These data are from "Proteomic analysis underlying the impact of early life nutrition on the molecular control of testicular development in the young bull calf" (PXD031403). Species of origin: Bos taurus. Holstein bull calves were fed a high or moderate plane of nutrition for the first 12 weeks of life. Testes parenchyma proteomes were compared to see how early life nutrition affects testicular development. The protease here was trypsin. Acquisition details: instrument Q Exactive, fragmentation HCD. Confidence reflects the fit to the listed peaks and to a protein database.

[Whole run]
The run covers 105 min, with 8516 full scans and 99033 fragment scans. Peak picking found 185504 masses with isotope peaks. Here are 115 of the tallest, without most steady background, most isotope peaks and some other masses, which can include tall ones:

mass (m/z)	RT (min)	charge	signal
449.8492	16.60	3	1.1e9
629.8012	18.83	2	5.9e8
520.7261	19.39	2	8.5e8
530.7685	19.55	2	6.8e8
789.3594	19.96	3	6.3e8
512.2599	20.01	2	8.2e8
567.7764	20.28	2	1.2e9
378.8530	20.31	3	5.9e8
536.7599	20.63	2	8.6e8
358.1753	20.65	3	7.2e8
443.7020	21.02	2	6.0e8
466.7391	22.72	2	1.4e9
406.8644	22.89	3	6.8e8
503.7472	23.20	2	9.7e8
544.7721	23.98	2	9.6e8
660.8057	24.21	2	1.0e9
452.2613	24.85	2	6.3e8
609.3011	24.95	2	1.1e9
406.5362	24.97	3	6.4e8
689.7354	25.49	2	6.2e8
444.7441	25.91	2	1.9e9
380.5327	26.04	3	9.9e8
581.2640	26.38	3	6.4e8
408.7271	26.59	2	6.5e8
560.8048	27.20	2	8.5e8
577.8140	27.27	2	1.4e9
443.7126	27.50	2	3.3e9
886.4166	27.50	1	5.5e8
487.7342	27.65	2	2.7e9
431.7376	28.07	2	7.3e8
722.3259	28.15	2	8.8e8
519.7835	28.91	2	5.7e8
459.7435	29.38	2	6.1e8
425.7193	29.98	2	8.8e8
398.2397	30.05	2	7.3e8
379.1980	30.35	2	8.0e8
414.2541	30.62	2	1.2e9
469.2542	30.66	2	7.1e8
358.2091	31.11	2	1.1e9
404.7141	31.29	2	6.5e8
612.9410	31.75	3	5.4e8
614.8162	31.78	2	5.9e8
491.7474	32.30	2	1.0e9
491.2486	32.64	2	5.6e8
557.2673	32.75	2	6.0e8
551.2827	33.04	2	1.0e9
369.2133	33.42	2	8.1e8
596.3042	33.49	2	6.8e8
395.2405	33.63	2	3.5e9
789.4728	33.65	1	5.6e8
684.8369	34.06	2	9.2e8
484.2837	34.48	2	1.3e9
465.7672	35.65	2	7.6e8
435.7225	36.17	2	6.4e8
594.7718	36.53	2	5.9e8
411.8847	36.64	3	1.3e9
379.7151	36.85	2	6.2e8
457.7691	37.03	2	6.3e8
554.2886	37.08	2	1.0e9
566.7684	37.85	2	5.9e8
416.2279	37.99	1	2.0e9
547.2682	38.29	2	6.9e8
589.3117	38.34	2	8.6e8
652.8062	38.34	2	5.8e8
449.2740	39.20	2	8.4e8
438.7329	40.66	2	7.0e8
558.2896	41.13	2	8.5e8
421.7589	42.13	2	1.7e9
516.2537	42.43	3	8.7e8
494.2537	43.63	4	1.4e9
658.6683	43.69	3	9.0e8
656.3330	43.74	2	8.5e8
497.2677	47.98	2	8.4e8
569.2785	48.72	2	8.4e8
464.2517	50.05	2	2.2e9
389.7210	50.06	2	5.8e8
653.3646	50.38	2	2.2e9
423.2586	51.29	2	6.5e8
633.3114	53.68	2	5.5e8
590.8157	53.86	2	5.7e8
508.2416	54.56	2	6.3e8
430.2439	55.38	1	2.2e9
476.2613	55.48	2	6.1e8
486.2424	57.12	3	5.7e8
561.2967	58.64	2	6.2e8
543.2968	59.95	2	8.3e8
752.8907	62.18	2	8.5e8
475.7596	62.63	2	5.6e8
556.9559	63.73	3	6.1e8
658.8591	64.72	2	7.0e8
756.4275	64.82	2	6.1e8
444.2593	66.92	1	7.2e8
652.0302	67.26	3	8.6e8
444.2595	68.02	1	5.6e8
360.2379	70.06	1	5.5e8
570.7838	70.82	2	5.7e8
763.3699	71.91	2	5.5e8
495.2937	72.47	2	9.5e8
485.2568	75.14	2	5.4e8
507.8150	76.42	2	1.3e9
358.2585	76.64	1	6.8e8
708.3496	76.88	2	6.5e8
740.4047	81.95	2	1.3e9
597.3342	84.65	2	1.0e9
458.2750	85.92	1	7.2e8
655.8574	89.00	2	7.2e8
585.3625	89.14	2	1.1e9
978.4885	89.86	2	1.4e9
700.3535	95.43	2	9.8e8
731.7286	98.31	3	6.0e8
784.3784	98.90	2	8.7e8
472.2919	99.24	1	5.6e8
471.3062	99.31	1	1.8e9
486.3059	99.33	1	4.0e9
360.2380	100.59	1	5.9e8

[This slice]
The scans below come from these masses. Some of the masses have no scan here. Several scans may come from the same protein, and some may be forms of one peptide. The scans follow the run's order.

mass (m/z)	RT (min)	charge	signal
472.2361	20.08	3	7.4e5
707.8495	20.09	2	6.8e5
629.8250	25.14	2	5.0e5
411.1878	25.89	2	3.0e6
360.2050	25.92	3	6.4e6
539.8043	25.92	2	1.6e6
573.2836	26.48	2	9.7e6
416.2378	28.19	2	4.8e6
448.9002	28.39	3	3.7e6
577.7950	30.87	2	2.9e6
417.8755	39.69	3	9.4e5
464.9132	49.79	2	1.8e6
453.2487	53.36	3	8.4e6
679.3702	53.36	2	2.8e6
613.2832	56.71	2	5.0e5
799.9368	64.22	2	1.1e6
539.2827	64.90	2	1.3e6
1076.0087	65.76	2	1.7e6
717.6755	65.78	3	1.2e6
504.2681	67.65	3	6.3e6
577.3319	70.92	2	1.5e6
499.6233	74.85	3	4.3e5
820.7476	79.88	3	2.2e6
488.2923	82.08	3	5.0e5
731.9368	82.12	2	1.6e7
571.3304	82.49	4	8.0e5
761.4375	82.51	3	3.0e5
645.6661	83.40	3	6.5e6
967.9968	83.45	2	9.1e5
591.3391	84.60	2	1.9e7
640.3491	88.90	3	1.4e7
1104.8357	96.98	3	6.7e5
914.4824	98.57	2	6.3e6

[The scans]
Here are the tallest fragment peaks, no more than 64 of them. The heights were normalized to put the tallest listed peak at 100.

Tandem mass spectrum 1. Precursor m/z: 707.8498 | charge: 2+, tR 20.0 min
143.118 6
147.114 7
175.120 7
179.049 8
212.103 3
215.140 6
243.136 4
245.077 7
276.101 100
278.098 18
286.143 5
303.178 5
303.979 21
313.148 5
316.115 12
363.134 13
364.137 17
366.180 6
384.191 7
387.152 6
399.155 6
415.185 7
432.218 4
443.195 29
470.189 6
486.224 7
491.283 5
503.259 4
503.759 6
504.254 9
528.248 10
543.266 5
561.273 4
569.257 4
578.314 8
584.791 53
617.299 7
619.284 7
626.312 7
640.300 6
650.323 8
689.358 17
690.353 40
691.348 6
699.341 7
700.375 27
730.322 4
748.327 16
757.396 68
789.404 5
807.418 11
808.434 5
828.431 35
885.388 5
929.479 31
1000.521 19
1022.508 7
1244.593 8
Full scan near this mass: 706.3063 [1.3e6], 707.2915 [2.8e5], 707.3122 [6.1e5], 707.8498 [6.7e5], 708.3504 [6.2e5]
Fragment matches:
175.120,y1 +R
303.178,y2 +Q
700.375,y6
757.396,y7 +G
828.431,y8 +A
929.479,y9 +T
1000.521,y10 +A
1244.593,y12 +DE
286.143,b3 +VAD
415.185,b4 +E
486.224,b5 +A
569.257,b6-H2O
640.300,b7-H2O
143.118,a2
699.341,parent-NH3²⁺
316.115,ADE internal
387.152,ADEA internal
Peptide call: VADEATAGPTAQQR
ID confidence: very strong
Alternative assignments: none in contention
Protein: KIAA1671 (KIAA1671, E1BC55)

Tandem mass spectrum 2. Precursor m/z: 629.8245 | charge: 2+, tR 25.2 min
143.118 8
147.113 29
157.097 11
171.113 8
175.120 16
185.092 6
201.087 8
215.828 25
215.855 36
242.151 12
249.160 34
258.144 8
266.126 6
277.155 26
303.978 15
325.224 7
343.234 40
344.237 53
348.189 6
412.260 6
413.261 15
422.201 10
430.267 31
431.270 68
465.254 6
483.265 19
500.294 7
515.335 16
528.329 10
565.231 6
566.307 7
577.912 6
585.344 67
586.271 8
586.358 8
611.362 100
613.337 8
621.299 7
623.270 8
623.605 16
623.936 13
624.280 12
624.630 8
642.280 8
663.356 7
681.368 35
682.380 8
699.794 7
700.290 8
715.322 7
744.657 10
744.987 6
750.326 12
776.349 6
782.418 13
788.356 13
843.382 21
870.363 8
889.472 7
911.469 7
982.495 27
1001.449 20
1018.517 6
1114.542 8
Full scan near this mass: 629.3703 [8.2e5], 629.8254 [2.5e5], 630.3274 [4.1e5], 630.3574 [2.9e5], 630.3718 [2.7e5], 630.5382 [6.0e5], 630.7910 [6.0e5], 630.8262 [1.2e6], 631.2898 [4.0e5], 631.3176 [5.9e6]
Fragment matches:
147.113,y1 +K
681.368,y7
782.418,y8 +T
982.495,y10 +AE
277.155,b2 +YL
348.189,b3 +A
566.307,y6-H2O
663.356,y7-H2O
249.160,a2
Peptide call: YLAETPGAATHK
ID confidence: strong
Alternative assignments: none in contention
Protein: KIAA1671 (KIAA1671, E1BC55)

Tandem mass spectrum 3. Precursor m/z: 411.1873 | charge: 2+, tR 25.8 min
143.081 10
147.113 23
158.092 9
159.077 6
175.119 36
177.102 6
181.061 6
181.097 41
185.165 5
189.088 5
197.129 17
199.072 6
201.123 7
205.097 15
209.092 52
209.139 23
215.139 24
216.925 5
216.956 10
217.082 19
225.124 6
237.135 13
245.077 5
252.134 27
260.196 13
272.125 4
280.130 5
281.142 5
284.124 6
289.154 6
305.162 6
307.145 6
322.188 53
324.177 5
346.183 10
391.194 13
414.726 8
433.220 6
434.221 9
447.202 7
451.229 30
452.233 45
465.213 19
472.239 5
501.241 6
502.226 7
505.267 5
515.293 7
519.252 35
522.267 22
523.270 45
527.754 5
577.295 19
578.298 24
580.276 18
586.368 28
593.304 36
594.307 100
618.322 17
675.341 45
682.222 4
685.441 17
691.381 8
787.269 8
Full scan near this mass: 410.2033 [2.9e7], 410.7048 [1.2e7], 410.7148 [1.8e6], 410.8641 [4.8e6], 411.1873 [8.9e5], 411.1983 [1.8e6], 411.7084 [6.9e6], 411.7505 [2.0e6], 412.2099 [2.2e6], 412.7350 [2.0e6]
Fragment matches:
147.113,y1 +K
577.295,y5
289.154,y5²⁺
245.077,b2 +DE
217.082,a2
Peptide call: DEPDAFK
ID confidence: weak
Alternative assignments: none in contention
Protein: Prolyl 4-hydroxylase subunit alpha-1 (P4HA1, Q1RMU3), if the peptide is right

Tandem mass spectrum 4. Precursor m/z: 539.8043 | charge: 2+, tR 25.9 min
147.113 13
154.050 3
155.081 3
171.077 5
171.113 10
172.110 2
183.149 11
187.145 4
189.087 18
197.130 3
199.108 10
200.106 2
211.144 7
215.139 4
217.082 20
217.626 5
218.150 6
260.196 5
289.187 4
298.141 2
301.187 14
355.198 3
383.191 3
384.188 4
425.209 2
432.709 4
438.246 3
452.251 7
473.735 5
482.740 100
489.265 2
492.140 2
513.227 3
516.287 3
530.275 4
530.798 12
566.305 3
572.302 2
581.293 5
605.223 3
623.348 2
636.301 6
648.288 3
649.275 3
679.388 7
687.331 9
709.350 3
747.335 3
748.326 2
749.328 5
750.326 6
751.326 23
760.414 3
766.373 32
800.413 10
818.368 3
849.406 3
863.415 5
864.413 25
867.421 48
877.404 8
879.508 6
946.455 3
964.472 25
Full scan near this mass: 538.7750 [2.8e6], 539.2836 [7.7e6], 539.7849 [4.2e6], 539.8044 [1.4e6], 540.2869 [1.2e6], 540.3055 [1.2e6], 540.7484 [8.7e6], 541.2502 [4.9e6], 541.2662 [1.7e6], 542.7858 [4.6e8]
Fragment matches:
147.113,y1 +K
301.187,y3 +PG
438.246,y4 +H
566.305,y5 +Q
679.388,y6 +L
879.508,y8 +SL
200.106,b2 +QA
383.191,b4-NH3
623.348,b6-H2O
760.414,b7-H2O
172.110,a2
530.798,parent-H2O²⁺
Peptide call: QASLLQHPGK
ID confidence: strong
Alternative assignments: none in contention
Protein: Nucleolar and coiled-body phosphoprotein 1 (NOLC1, A0A3Q1MIW9)
Probably mixed in: IPTGQEYAAK (2+, m/z 539.28): b2 211.144, y2 218.150, y3 289.187, y4 452.251, y5 581.293, y6 709.350, y7 766.373, y8 867.421, y9 964.472

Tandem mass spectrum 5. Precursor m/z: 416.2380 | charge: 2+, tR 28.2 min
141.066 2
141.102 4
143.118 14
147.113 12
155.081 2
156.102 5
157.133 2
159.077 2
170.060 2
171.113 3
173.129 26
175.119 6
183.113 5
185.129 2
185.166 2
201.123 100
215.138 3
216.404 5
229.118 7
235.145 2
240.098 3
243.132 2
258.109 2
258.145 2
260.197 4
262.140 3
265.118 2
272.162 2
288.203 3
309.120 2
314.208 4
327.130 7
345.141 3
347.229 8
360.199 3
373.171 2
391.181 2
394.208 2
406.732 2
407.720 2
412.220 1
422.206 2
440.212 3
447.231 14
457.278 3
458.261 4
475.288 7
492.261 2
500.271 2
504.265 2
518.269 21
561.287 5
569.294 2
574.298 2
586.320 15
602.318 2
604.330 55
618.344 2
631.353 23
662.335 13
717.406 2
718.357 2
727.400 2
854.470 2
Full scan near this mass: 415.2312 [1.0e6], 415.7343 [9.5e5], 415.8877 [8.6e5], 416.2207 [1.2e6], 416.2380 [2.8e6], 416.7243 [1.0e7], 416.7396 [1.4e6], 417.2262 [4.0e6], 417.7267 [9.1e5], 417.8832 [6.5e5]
Fragment matches:
175.119,y1 +R
360.199,y4 +GGA
447.231,y5 +S
518.269,y6 +A
631.353,y7 +L
201.123,b2 +SL
314.208,b3 +L
586.320,b7
183.113,b2-H2O
173.129,a2
407.720,parent-NH3²⁺
141.066,AS-H2O internal
157.133,LA-CO internal
159.077,AS internal
185.129,LA internal
272.162,LAS internal
Peptide call: SLLASGGAR
ID confidence: very strong
Alternative assignments: none in contention
Protein: Thiosulfate sulfurtransferase like domain containing 1 (TSTD1, F1MW03)

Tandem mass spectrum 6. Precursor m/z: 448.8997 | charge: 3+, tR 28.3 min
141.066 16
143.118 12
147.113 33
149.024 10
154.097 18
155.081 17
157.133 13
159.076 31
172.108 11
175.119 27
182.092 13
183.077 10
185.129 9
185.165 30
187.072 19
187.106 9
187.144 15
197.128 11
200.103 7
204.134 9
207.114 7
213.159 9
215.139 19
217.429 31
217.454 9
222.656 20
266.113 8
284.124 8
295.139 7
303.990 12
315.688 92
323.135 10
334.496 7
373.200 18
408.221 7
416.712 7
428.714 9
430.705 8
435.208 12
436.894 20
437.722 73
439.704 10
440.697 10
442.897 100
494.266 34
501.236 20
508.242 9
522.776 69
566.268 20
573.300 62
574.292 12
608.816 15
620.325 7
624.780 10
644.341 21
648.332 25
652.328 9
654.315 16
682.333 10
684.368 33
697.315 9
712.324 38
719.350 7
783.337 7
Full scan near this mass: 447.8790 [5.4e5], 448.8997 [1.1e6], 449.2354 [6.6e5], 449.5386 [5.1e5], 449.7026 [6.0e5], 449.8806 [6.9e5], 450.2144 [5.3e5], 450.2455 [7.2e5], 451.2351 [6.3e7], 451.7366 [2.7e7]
Fragment matches:
175.119,y1 +R
222.656,y3²⁺ +LR
315.688,y5²⁺ +GE
373.200,y6²⁺ +D
437.722,y7²⁺ +E
494.266,y8²⁺ +I
522.776,y9²⁺ +G
573.300,y10²⁺ +T
608.816,y11²⁺ +A
200.103,b2 +QA
428.714,y7-H2O²⁺
182.092,b2-H2O
183.077,b2-NH3
284.124,b3-NH3
697.315,b7-H2O
172.108,a2
442.897,parent-H2O³⁺
141.066,TG-H2O internal
159.076,TG internal
187.072,GE internal
Peptide call: QATGIEDGELRR
ID confidence: very strong
Alternative assignments: none in contention
Protein: Cullin-4B (CUL4B, A0A3Q1LKZ4)

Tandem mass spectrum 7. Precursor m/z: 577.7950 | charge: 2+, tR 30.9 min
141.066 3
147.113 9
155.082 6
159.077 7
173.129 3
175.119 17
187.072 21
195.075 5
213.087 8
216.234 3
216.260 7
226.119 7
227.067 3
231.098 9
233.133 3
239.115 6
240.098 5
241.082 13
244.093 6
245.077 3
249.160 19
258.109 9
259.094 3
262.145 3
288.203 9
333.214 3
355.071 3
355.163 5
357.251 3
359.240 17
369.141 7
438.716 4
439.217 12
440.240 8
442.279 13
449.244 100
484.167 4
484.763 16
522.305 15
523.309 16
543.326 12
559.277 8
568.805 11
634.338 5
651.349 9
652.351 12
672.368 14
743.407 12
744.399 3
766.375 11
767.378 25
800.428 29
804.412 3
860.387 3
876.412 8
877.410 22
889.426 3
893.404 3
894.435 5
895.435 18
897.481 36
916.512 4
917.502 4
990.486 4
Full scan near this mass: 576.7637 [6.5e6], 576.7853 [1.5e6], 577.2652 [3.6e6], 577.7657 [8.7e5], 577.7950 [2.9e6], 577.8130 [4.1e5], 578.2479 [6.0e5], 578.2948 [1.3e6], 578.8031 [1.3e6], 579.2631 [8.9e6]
Fragment matches:
175.119,y1 +R
288.203,y2 +L
442.279,y4 +PG
543.326,y5 +T
672.368,y6 +E
743.407,y7 +A
800.428,y8 +G
897.481,y9 +P
449.244,y9²⁺
484.763,y10²⁺ +A
187.072,b2 +GE
258.109,b3 +A
355.163,b4 +P
440.240,y9-H2O²⁺
240.098,b3-H2O
159.077,a2
155.082,PG internal
213.087,ET-H2O internal
226.119,APG internal
231.098,ET internal
Peptide call: GEAPGAETPGLR
ID confidence: very strong
Alternative assignments: none in contention
Protein: Transmembrane and ubiquitin-like domain-containing protein 1 (TMUB1, Q3ZBI9)
Probably mixed in: EEQDEYALR (2+, m/z 576.76): b2 259.094, y3 359.240, y4 522.305, y5 651.349, y6 766.375, y7 894.435

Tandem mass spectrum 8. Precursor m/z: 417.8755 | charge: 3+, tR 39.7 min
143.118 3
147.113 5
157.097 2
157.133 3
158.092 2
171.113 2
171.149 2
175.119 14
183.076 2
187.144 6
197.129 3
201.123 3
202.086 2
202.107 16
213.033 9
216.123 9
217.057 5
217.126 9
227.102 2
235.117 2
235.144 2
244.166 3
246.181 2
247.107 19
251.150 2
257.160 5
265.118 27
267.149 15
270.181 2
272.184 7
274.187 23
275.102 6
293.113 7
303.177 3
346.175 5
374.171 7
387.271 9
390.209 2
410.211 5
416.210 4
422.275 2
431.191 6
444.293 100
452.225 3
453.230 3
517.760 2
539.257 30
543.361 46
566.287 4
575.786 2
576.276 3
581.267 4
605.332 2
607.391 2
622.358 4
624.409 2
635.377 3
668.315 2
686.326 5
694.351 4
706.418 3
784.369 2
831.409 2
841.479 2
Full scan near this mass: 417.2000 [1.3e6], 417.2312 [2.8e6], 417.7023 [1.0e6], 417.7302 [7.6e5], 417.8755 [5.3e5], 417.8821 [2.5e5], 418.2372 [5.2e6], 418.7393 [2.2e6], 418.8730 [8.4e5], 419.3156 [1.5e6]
Fragment matches:
175.119,y1 +R
303.177,y3 +AG
581.267,y5 +YD
694.351,y6 +I
831.409,y7 +H
416.210,y7²⁺
575.786,y10²⁺ +GYV
539.257,b10²⁺
158.092,y1-NH3
Peptide call: TGYVHIYDAGR
ID confidence: strong
Alternative assignments: none in contention
Protein: Kelch-like protein 22 (KLHL22, A0AAA9THR2)

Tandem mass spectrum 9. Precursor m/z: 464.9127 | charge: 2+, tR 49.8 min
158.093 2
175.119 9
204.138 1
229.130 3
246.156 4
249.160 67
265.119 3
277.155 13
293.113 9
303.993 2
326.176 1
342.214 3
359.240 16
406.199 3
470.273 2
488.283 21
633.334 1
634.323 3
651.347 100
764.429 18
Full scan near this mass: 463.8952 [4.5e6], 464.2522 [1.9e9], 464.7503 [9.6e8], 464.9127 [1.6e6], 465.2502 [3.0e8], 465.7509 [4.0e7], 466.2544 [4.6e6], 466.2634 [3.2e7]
Fragment matches: none
Peptide call: unidentified

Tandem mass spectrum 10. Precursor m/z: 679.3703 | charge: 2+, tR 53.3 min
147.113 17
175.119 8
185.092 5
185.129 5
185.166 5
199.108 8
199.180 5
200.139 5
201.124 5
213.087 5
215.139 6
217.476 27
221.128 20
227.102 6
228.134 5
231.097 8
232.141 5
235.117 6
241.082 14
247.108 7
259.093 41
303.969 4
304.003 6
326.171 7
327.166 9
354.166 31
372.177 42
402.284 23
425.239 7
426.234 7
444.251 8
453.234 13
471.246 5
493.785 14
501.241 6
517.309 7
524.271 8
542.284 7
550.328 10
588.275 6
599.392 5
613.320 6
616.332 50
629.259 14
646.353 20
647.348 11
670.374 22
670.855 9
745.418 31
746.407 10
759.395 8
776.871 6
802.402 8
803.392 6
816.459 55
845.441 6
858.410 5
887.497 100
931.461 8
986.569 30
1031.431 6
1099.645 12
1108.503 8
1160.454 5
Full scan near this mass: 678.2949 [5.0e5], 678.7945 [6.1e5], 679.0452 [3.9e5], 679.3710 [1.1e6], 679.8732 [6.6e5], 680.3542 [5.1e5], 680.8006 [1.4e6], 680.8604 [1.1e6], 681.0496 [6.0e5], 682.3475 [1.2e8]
Fragment matches:
147.113,y1 +K
402.284,y3 +VR
517.309,y4 +D
646.353,y5 +E
745.418,y6 +V
816.459,y7 +A
887.497,y8 +A
444.251,y8²⁺
986.569,y9 +V
493.785,y9²⁺
1099.645,y10 +L
550.328,y10²⁺
259.093,b2 +EE
372.177,b3 +L
471.246,b4 +V
542.284,b5 +A
613.320,b6 +A
241.082,b2-H2O
354.166,b3-H2O
453.234,b4-H2O
524.271,b5-H2O
231.097,a2
670.855,parent-NH3²⁺
Peptide call: EELVAAVEDVRK
ID confidence: very strong
Alternative assignments: none in contention
Protein: Catenin alpha-1 (CTNNA1, Q3MHM6)

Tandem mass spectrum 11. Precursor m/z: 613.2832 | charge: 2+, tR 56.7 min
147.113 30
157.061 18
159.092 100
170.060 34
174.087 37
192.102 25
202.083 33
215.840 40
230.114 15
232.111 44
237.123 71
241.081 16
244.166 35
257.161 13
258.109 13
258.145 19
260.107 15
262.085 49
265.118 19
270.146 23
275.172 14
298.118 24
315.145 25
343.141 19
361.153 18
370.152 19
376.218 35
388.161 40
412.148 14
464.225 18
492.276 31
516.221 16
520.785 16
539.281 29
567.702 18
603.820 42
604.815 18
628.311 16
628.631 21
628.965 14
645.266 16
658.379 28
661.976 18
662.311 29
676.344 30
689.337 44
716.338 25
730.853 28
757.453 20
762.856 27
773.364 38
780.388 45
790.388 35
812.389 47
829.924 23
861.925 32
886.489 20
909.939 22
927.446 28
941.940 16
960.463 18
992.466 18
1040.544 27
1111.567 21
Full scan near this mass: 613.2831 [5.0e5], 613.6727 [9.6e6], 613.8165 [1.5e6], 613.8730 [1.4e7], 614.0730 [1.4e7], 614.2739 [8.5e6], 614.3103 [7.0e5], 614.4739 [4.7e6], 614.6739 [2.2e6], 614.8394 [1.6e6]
Fragment matches: none
Peptide call: not identified

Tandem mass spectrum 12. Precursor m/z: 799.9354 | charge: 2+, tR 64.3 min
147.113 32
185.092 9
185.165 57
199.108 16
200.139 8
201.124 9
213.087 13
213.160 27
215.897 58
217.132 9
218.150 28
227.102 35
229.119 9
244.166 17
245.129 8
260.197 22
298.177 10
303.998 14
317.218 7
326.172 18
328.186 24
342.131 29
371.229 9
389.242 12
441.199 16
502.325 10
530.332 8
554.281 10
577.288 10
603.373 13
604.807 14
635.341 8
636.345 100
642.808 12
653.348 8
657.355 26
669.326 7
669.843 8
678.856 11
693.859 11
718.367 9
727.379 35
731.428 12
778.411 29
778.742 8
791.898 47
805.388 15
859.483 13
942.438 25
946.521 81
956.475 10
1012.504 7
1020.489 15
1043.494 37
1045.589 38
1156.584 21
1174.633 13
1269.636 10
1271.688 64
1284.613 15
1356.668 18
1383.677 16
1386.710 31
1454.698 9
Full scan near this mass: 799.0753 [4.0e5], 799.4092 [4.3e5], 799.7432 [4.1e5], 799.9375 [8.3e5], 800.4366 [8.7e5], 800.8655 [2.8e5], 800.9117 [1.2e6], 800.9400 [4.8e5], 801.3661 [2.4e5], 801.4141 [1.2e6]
Fragment matches:
147.113,y1 +K
260.197,y2 +L
389.242,y3 +E
502.325,y4 +I
603.373,y5 +T
731.428,y6 +Q
859.483,y7 +Q
946.521,y8 +S
1045.589,y9 +V
1174.633,y10 +E
1271.688,y11 +P
636.345,y11²⁺
1386.710,y12 +D
693.859,y12²⁺
213.160,b2 +VL
328.186,b3 +D
554.281,b5 +PE
653.348,b6 +V
371.229,y3-H2O
635.341,b6-H2O
185.165,a2
185.092,DP-CO internal
199.108,PE-CO internal
201.124,LD-CO internal
213.087,DP internal
227.102,PE internal
229.119,LD internal
326.172,LDP internal
342.131,DPE internal
441.199,DPEV internal
Peptide call: VLDPEVSQQTIELK
ID confidence: very strong
Alternative assignments: none in contention
Protein: Intraflagellar transport protein 20 homolog (IFT20, Q58CS6)

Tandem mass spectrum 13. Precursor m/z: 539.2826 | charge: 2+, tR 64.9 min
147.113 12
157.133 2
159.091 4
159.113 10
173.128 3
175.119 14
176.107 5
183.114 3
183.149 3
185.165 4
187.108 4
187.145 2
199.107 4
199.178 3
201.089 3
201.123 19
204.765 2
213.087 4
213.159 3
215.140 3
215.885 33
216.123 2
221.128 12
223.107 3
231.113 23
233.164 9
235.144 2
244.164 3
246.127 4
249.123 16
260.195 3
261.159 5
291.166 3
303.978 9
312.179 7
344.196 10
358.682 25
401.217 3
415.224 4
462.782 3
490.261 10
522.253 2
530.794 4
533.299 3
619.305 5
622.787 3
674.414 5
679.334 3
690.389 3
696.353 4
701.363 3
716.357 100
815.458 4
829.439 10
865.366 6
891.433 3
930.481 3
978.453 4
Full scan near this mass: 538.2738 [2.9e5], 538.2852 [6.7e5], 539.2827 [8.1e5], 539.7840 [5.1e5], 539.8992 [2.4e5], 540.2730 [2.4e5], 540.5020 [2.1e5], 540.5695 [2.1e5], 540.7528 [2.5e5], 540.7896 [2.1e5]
Fragment matches:
175.119,y1 +R
490.261,y4 +SLD
619.305,y5 +E
716.357,y6 +P
358.682,y6²⁺
829.439,y7 +I
415.224,y7²⁺
930.481,y8 +T
249.123,b2 +FT
231.113,b2-H2O
344.196,b3-H2O
221.128,a2
173.128,SL-CO internal
183.114,SL-H2O internal
187.145,TI-CO internal
201.123,SL internal
215.140,TI internal
Peptide call: FTIPESLDR
ID confidence: very strong
Alternative assignments: none in contention
Protein: TLE family member 1, transcriptional corepressor (F1MH28)

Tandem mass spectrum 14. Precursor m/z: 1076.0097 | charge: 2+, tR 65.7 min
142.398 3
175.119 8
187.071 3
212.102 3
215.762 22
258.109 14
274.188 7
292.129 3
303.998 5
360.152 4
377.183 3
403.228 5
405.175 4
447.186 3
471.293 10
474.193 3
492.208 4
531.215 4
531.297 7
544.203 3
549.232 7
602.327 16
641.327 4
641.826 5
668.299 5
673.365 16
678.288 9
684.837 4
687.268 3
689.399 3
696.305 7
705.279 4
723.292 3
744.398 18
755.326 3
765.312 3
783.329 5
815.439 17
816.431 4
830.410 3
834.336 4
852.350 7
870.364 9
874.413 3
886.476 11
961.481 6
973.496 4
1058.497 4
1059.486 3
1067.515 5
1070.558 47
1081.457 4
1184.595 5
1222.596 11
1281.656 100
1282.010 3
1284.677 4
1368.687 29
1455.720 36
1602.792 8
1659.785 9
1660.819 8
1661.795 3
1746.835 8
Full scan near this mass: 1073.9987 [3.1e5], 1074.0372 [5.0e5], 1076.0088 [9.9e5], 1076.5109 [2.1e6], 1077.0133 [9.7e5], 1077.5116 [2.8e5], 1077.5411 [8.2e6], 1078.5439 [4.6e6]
Fragment matches:
175.119,y1 +R
274.188,y2 +V
403.228,y3 +E
531.297,y4 +Q
602.327,y5 +A
673.365,y6 +A
744.398,y7 +A
815.439,y8 +A
886.476,y9 +A
973.496,y10 +S
1070.558,y11 +P
1184.595,y12 +N
1281.656,y13 +P
641.327,y13²⁺
1368.687,y14 +S
684.837,y14²⁺
1455.720,y15 +S
1602.792,y16 +F
1659.785,y17 +G
830.410,y17²⁺
1746.835,y18 +S
187.071,b2 +GE
258.109,b3 +A
405.175,b4 +F
492.208,b5 +S
549.232,b6 +G
696.305,b7 +F
783.329,b8 +S
870.364,b9 +S
1081.457,b11 +PN
474.193,b5-H2O
531.215,b6-H2O
678.288,b7-H2O
765.312,b8-H2O
852.350,b9-H2O
377.183,a4
668.299,a7
212.102,PN internal
292.129,FSG internal
641.826,y13²⁺ 13C
Peptide call: GEAFSGFSSPNPSAAAAAQEVR
ID confidence: very strong
Alternative assignments: none in contention
Protein: Cullin-4B (CUL4B, A0A3Q1LKZ4)

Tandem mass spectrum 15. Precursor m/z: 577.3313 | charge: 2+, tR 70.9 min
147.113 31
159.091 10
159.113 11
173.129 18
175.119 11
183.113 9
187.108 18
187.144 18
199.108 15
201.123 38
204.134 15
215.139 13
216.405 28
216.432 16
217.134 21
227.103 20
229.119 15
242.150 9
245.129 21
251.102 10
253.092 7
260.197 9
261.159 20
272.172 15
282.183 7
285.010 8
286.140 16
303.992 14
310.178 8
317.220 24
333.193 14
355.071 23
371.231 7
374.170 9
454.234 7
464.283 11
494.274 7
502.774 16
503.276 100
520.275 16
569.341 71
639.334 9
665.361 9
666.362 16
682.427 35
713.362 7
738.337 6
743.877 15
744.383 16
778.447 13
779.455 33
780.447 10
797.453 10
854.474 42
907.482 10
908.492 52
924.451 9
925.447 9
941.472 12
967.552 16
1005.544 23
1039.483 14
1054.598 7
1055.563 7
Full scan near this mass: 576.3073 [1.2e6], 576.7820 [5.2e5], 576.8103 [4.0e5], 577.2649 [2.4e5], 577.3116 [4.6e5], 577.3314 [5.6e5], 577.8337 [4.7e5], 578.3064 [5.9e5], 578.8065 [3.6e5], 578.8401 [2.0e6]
Fragment matches:
175.119,y1 +R
272.172,y2 +P
569.341,y5 +PTV
682.427,y6 +L
797.453,y7 +D
854.474,y8 +G
967.552,y9 +L
1054.598,y10 +S
187.108,b2 +VS
282.183,b3-H2O
454.234,b5-H2O
159.113,a2
286.140,LGD internal
Peptide call: VSLGDLPTVPR
ID confidence: very strong
Alternative assignments: none in contention
Protein: Zinc phosphodiesterase ELAC protein 2 (ELAC2, E1BDK7)

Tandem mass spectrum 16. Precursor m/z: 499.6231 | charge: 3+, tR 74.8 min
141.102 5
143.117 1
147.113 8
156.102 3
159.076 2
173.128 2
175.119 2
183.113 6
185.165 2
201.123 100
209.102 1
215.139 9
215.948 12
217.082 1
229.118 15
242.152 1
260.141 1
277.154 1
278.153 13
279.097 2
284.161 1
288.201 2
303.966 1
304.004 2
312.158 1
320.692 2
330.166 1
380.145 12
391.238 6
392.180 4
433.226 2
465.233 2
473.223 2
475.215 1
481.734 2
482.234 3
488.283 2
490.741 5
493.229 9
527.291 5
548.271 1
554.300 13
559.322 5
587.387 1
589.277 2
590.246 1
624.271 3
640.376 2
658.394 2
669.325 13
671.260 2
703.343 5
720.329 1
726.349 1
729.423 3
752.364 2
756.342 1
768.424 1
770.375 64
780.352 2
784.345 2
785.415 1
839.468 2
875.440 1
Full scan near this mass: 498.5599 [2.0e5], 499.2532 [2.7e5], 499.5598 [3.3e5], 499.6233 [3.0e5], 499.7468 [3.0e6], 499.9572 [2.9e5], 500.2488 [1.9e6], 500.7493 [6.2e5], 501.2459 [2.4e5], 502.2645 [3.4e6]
Fragment matches:
175.119,y1 +R
288.201,y2 +L
488.283,y4 +AE
559.322,y5 +A
658.394,y6 +V
729.423,y7 +A
527.291,b5
640.376,b6 +L
320.692,b6²⁺
768.424,b7 +Q
839.468,b8 +A
Peptide call: RVAAELQAVAAELR
ID confidence: strong
Alternative assignments: none in contention
Protein: Muellerian-inhibiting factor (AMH, P03972)

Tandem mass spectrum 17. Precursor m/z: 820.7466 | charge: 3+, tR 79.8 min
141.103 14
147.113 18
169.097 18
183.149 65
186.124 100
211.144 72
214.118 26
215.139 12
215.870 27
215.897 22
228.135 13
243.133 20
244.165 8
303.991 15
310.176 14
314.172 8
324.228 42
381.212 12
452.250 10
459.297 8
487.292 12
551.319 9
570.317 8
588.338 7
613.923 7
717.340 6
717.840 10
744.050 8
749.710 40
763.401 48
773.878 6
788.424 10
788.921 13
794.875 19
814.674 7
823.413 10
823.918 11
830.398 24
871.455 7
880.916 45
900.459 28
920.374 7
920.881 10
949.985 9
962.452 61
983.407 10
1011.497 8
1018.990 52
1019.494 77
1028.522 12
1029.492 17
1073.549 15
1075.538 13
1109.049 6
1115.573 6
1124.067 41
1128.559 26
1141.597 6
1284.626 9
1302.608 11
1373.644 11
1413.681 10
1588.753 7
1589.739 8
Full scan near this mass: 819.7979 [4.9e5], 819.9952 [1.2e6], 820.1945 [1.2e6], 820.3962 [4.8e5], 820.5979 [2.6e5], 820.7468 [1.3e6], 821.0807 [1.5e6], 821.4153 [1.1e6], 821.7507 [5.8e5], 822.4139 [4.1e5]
Fragment matches:
147.113,y1 +K
310.176,y2 +Y
381.212,y3 +A
452.250,y4 +A
551.319,y5 +V
763.401,y7 +PD
900.459,y8 +H
1029.492,y9 +Q(+0.98)
1302.608,y11 +C(+57.02)L
1373.644,y12 +A
1588.753,y14 +SQ
794.875,y14²⁺
830.398,y15²⁺ +A
880.916,y16²⁺ +T
962.452,y17²⁺ +Y
1018.990,y18²⁺ +L
1075.538,y19²⁺ +I
1124.067,y20²⁺ +P
749.710,y20³⁺
214.118,b2 +NV
1011.497,y9-H2O
1284.626,y11-H2O
1141.597,b11-NH3
186.124,a2
183.149,PI-CO internal
211.144,PI internal
215.139,LQ(+0.98)-CO internal
243.133,LQ(+0.98) internal
324.228,PIL internal
487.292,PILY internal
588.338,PILYT internal
1019.494,y18²⁺ 13C
Peptide call: NVPILYTASQAC(+57.02)LQ(+0.98)HPDVAAYK
ID confidence: moderate
Alternative assignments: NVPILYTASQ(+0.98)AC(+57.02)LQHPDVAAYK [very weak]
Protein: Catenin alpha-1 (CTNNA1, Q3MHM6)

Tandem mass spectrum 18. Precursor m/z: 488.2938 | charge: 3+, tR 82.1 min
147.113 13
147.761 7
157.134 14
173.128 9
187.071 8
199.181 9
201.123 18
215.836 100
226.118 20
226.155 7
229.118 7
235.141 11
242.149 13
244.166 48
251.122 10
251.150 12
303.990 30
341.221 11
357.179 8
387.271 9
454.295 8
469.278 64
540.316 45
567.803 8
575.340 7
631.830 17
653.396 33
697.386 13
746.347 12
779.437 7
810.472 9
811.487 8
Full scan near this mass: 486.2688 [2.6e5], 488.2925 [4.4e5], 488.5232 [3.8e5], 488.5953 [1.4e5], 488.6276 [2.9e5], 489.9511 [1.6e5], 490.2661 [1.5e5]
Fragment matches:
147.113,y1 +K
244.166,y2 +P
469.278,y4 +PQ
235.141,y4²⁺
540.316,y5 +A
653.396,y6 +L
242.149,b2 +LQ
341.221,b3 +V
454.295,b4 +L
697.386,b7 +GEG
810.472,b8 +L
226.155,y2-H2O
187.071,GE internal
226.118,PQ internal
357.179,LGEG internal
Peptide call: LQVLGEGLLAPQPK
ID confidence: very strong
Alternative assignments: none in contention
Protein: Leucine rich alpha-2-glycoprotein 1 (LRG1, A0AAA9TBW3)

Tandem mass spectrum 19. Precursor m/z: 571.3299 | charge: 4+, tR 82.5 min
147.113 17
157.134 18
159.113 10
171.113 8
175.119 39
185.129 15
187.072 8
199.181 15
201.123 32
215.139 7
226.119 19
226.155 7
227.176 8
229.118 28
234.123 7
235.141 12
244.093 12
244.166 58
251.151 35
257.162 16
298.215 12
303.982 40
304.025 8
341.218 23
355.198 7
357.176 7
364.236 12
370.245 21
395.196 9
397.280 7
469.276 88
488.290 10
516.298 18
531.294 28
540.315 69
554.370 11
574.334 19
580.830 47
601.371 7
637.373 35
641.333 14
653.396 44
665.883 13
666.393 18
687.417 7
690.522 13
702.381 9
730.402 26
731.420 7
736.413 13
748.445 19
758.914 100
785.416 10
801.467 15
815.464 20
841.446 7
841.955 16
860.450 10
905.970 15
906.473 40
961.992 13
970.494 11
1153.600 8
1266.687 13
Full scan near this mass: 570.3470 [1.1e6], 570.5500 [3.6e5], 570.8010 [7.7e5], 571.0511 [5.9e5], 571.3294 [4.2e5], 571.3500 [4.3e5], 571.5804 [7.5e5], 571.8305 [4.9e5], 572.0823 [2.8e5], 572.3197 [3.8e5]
Against scan 18, this peptide measures about 819.43 Da heavier. The peaks in common include scan 18's y1, y2, y4, y4²⁺, y5 and y6.
Fragment matches:
147.113,y1 +K
244.166,y2 +P
469.276,y4 +PQ
235.141,y4²⁺
540.315,y5 +A
653.396,y6 +L
251.151,b2 +LH
364.236,b3 +L
531.294,b9²⁺
580.830,b10²⁺ +V
637.373,b11²⁺ +L
665.883,b12²⁺ +G
730.402,b13²⁺ +E
758.914,b14²⁺ +G
815.464,b15²⁺ +L
226.155,y2-H2O
355.198,y3-NH3
666.393,y13-H2O²⁺
801.467,y15-NH3²⁺
157.134,LA-CO internal
171.113,LG internal
185.129,LA internal
187.072,EG internal
199.181,LL-CO internal
226.119,PQ internal
227.176,LL internal
244.093,GEG internal
298.215,LLA internal
341.218,LQV internal
357.176,LGEG internal
Peptide call: LHLEGNRLQVLGEGLLAPQPK
ID confidence: very strong
Alternative assignments: none in contention
Protein: Leucine rich alpha-2-glycoprotein 1 (LRG1, A0AAA9TBW3)

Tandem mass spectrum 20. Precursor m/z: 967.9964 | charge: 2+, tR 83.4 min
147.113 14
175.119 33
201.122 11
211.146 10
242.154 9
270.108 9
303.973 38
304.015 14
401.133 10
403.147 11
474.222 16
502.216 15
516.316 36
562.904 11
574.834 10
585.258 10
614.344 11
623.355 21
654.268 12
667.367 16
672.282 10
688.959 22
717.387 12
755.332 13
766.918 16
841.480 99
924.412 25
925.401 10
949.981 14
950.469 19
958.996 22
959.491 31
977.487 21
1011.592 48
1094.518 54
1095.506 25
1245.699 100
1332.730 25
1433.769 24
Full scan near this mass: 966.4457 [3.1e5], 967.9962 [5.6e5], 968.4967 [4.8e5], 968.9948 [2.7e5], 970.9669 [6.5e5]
Fragment matches:
175.119,y1 +R
516.316,y4 +LLD
841.480,y7 +PLD
1011.592,y9 +GI
574.834,y10²⁺ +H
1245.699,y11 +P
623.355,y11²⁺
1332.730,y12 +S
1433.769,y13 +T
717.387,y13²⁺
766.918,y14²⁺ +V
403.147,b4
502.216,b5 +V
924.412,b9
1094.518,b11 +GI
614.344,y11-H2O²⁺
270.108,b3-H2O
585.258,b6-H2O
672.282,b7-H2O
474.222,a5
958.996,parent-H2O²⁺
959.491,parent-NH3²⁺
211.146,IP internal
667.367,PLDLLD internal
Peptide call: GTEDVTSPHGIPLDLLDR
ID confidence: very strong
Alternative assignments: none in contention
Protein: RuvB-like helicase (RUVBL1, A0AAA9S0V6)

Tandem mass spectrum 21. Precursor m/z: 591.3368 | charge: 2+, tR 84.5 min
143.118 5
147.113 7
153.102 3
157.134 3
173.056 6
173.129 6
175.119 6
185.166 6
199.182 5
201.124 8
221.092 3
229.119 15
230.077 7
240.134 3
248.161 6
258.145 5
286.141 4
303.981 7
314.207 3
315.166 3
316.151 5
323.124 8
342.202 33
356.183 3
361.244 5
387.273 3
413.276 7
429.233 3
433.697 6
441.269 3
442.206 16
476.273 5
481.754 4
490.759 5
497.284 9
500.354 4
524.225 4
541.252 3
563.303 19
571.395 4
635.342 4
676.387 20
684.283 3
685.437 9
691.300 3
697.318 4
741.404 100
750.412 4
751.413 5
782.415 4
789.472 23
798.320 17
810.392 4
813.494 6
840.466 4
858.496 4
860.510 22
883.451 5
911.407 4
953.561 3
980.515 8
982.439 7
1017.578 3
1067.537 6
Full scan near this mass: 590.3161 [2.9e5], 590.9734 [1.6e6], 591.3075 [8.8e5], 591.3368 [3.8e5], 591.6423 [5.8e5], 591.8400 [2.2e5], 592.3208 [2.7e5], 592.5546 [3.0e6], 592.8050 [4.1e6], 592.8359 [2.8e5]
Fragment matches:
175.119,y1 +R
497.284,y4 +PQP
741.404,y6 +PF
840.466,y7 +V
953.561,y8 +L
229.119,b2 +LD
342.202,b3 +L
441.269,b4 +V
201.124,a2
314.207,a3
413.276,a4
Peptide call: LDLVPFPQPR
ID confidence: very strong
Alternative assignments: none in contention
Protein: Muellerian-inhibiting factor (AMH, P03972)

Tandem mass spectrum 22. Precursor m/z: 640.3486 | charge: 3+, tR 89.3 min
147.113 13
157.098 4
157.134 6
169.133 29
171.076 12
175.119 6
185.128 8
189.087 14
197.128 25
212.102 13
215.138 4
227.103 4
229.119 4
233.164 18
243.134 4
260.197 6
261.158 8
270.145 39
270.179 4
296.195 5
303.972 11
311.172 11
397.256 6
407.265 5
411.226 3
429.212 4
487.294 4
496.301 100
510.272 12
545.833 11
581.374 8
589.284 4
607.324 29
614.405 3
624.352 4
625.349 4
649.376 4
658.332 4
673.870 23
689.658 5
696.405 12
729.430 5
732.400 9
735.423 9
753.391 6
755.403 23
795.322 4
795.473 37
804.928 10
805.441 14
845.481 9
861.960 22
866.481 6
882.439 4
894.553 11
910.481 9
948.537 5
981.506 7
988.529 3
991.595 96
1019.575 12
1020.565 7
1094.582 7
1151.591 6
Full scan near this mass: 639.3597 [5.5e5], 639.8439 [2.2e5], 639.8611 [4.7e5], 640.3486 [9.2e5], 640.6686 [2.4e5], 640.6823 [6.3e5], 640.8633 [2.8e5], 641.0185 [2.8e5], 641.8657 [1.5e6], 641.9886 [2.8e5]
Fragment matches:
147.113,y1 +K
407.265,y3 +LF
625.349,y10²⁺
673.870,y11²⁺ +P
755.403,y12²⁺ +Y
804.928,y13²⁺ +V
861.960,y14²⁺ +N
910.481,y15²⁺ +P
607.324,y15³⁺
197.128,b2 +VP
311.172,b3 +N
169.133,a2
Peptide call: VPNVYPSDRLEIELFK
ID confidence: very strong
Alternative assignments: none in contention
Protein: Vascular cell adhesion protein 1 (VCAM1, A7MBB0)

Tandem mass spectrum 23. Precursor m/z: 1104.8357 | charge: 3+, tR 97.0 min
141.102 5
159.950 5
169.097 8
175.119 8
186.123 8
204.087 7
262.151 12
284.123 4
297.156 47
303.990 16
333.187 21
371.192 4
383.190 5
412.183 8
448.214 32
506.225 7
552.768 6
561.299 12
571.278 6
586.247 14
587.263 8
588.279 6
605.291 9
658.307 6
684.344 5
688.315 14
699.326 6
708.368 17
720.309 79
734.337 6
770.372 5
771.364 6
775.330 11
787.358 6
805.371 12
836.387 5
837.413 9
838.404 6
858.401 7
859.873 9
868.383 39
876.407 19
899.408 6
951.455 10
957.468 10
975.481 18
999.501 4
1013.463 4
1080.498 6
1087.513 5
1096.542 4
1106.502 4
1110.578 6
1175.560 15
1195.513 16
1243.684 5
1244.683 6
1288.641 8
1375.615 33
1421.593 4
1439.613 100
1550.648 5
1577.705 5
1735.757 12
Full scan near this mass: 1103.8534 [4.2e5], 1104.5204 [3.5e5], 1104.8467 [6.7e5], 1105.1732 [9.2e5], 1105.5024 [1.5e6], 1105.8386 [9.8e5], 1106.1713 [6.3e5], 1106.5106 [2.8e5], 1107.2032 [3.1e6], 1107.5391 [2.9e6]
Fragment matches:
175.119,y1 +R
262.151,y2 +S
333.187,y3 +A
448.214,y4 +D
561.299,y5 +I
708.368,y6 +F
837.413,y7 +E
951.455,y8 +N
1080.498,y9 +E
1195.513,y10 +D
1439.613,y12 +PM(+15.99)
720.309,y12²⁺
1735.757,y15 +PAQ
868.383,y15²⁺
506.225,b4
605.291,b5 +V
734.337,b6 +E
805.371,b7 +A
876.407,b8 +A
975.481,b9 +V
1175.560,b11 +EA
1288.641,b12 +L
1375.615,y12-CH4SO
1421.593,y12-H2O
1550.648,y13-NH3
775.330,y13-H2O²⁺
836.387,y15-CH4SO²⁺
859.873,y15-NH3²⁺
787.358,b7-H2O
858.401,b8-H2O
957.468,b9-H2O
141.102,PA-CO internal
169.097,PA internal
284.123,DPA internal
297.156,PAQ internal
371.192,VEAA internal
412.183,DPAQ internal
Peptide call: FTEQVEAAVEALSSDPAQPM(+15.99)DENEFIDASR
ID confidence: very strong
Alternative assignments: none in contention
Protein: Catenin alpha-1 (CTNNA1, Q3MHM6)

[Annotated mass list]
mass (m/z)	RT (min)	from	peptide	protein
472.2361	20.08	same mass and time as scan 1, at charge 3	VADEATAGPTAQQR	KIAA1671 (E1BC55)
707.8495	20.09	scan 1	VADEATAGPTAQQR	KIAA1671 (E1BC55)
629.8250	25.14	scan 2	YLAETPGAATHK	KIAA1671 (E1BC55)
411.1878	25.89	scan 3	DEPDAFK (uncertain)	P4HA1, if the peptide is right
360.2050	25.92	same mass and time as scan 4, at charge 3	QASLLQHPGK	NOLC1
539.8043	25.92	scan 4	QASLLQHPGK	NOLC1
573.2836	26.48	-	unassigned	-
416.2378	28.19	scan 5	SLLASGGAR	TSTD1
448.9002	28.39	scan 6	QATGIEDGELRR	CUL4B
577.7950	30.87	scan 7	GEAPGAETPGLR	TMUB1
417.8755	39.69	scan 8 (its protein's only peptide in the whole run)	TGYVHIYDAGR	KLHL22 (rests on one peptide)
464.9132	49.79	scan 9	unassigned	-
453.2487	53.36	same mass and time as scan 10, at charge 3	EELVAAVEDVRK	CTNNA1
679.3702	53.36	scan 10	EELVAAVEDVRK	CTNNA1
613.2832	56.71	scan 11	unassigned	-
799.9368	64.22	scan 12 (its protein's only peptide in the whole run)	VLDPEVSQQTIELK	IFT20 (rests on one peptide)
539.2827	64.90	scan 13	FTIPESLDR	TLE family member 1, transcriptional corepressor (F1MH28)
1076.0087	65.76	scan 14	GEAFSGFSSPNPSAAAAAQEVR	CUL4B
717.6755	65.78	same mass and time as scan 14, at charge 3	GEAFSGFSSPNPSAAAAAQEVR	CUL4B
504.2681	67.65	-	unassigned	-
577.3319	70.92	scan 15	VSLGDLPTVPR	ELAC2
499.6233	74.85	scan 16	RVAAELQAVAAELR	AMH
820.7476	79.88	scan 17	NVPILYTASQAC(+57.02)LQ(+0.98)HPDVAAYK (site uncertain)	CTNNA1
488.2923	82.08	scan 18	LQVLGEGLLAPQPK	LRG1
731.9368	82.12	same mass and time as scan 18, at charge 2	LQVLGEGLLAPQPK	LRG1
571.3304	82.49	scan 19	LHLEGNRLQVLGEGLLAPQPK	LRG1
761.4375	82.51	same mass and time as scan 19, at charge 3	LHLEGNRLQVLGEGLLAPQPK	LRG1
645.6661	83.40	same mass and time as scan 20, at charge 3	GTEDVTSPHGIPLDLLDR	RUVBL1
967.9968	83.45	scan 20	GTEDVTSPHGIPLDLLDR	RUVBL1
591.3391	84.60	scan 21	LDLVPFPQPR	AMH
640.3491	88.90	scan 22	VPNVYPSDRLEIELFK	VCAM1
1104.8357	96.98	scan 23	FTEQVEAAVEALSSDPAQPM(+15.99)DENEFIDASR	CTNNA1
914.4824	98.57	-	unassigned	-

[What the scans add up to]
- Scans 1 and 2: 2 peptides of KIAA1671 (KIAA1671, E1BC55). These scans cover residues 299-312 and 1268-1279 of its 1800 residues.
- Scans 6 and 14: 2 peptides of Cullin-4B (CUL4B, A0A3Q1LKZ4). These scans cover residues 23-44 and 775-786 of its 919 residues.
- Scans 10, 17 and 23: 3 peptides of Catenin alpha-1 (CTNNA1, Q3MHM6). These scans cover residues 88-99, 217-238 and 587-616 of its 906 residues.
- Scans 16 and 21: 2 peptides of Muellerian-inhibiting factor (AMH, P03972). These scans cover residues 281-290 and 393-406 of its 575 residues.
- Scans 18 and 19: 2 peptides of Leucine rich alpha-2-glycoprotein 1 (LRG1, A0AAA9TBW3). These scans cover residues 229-249 of its 359 residues.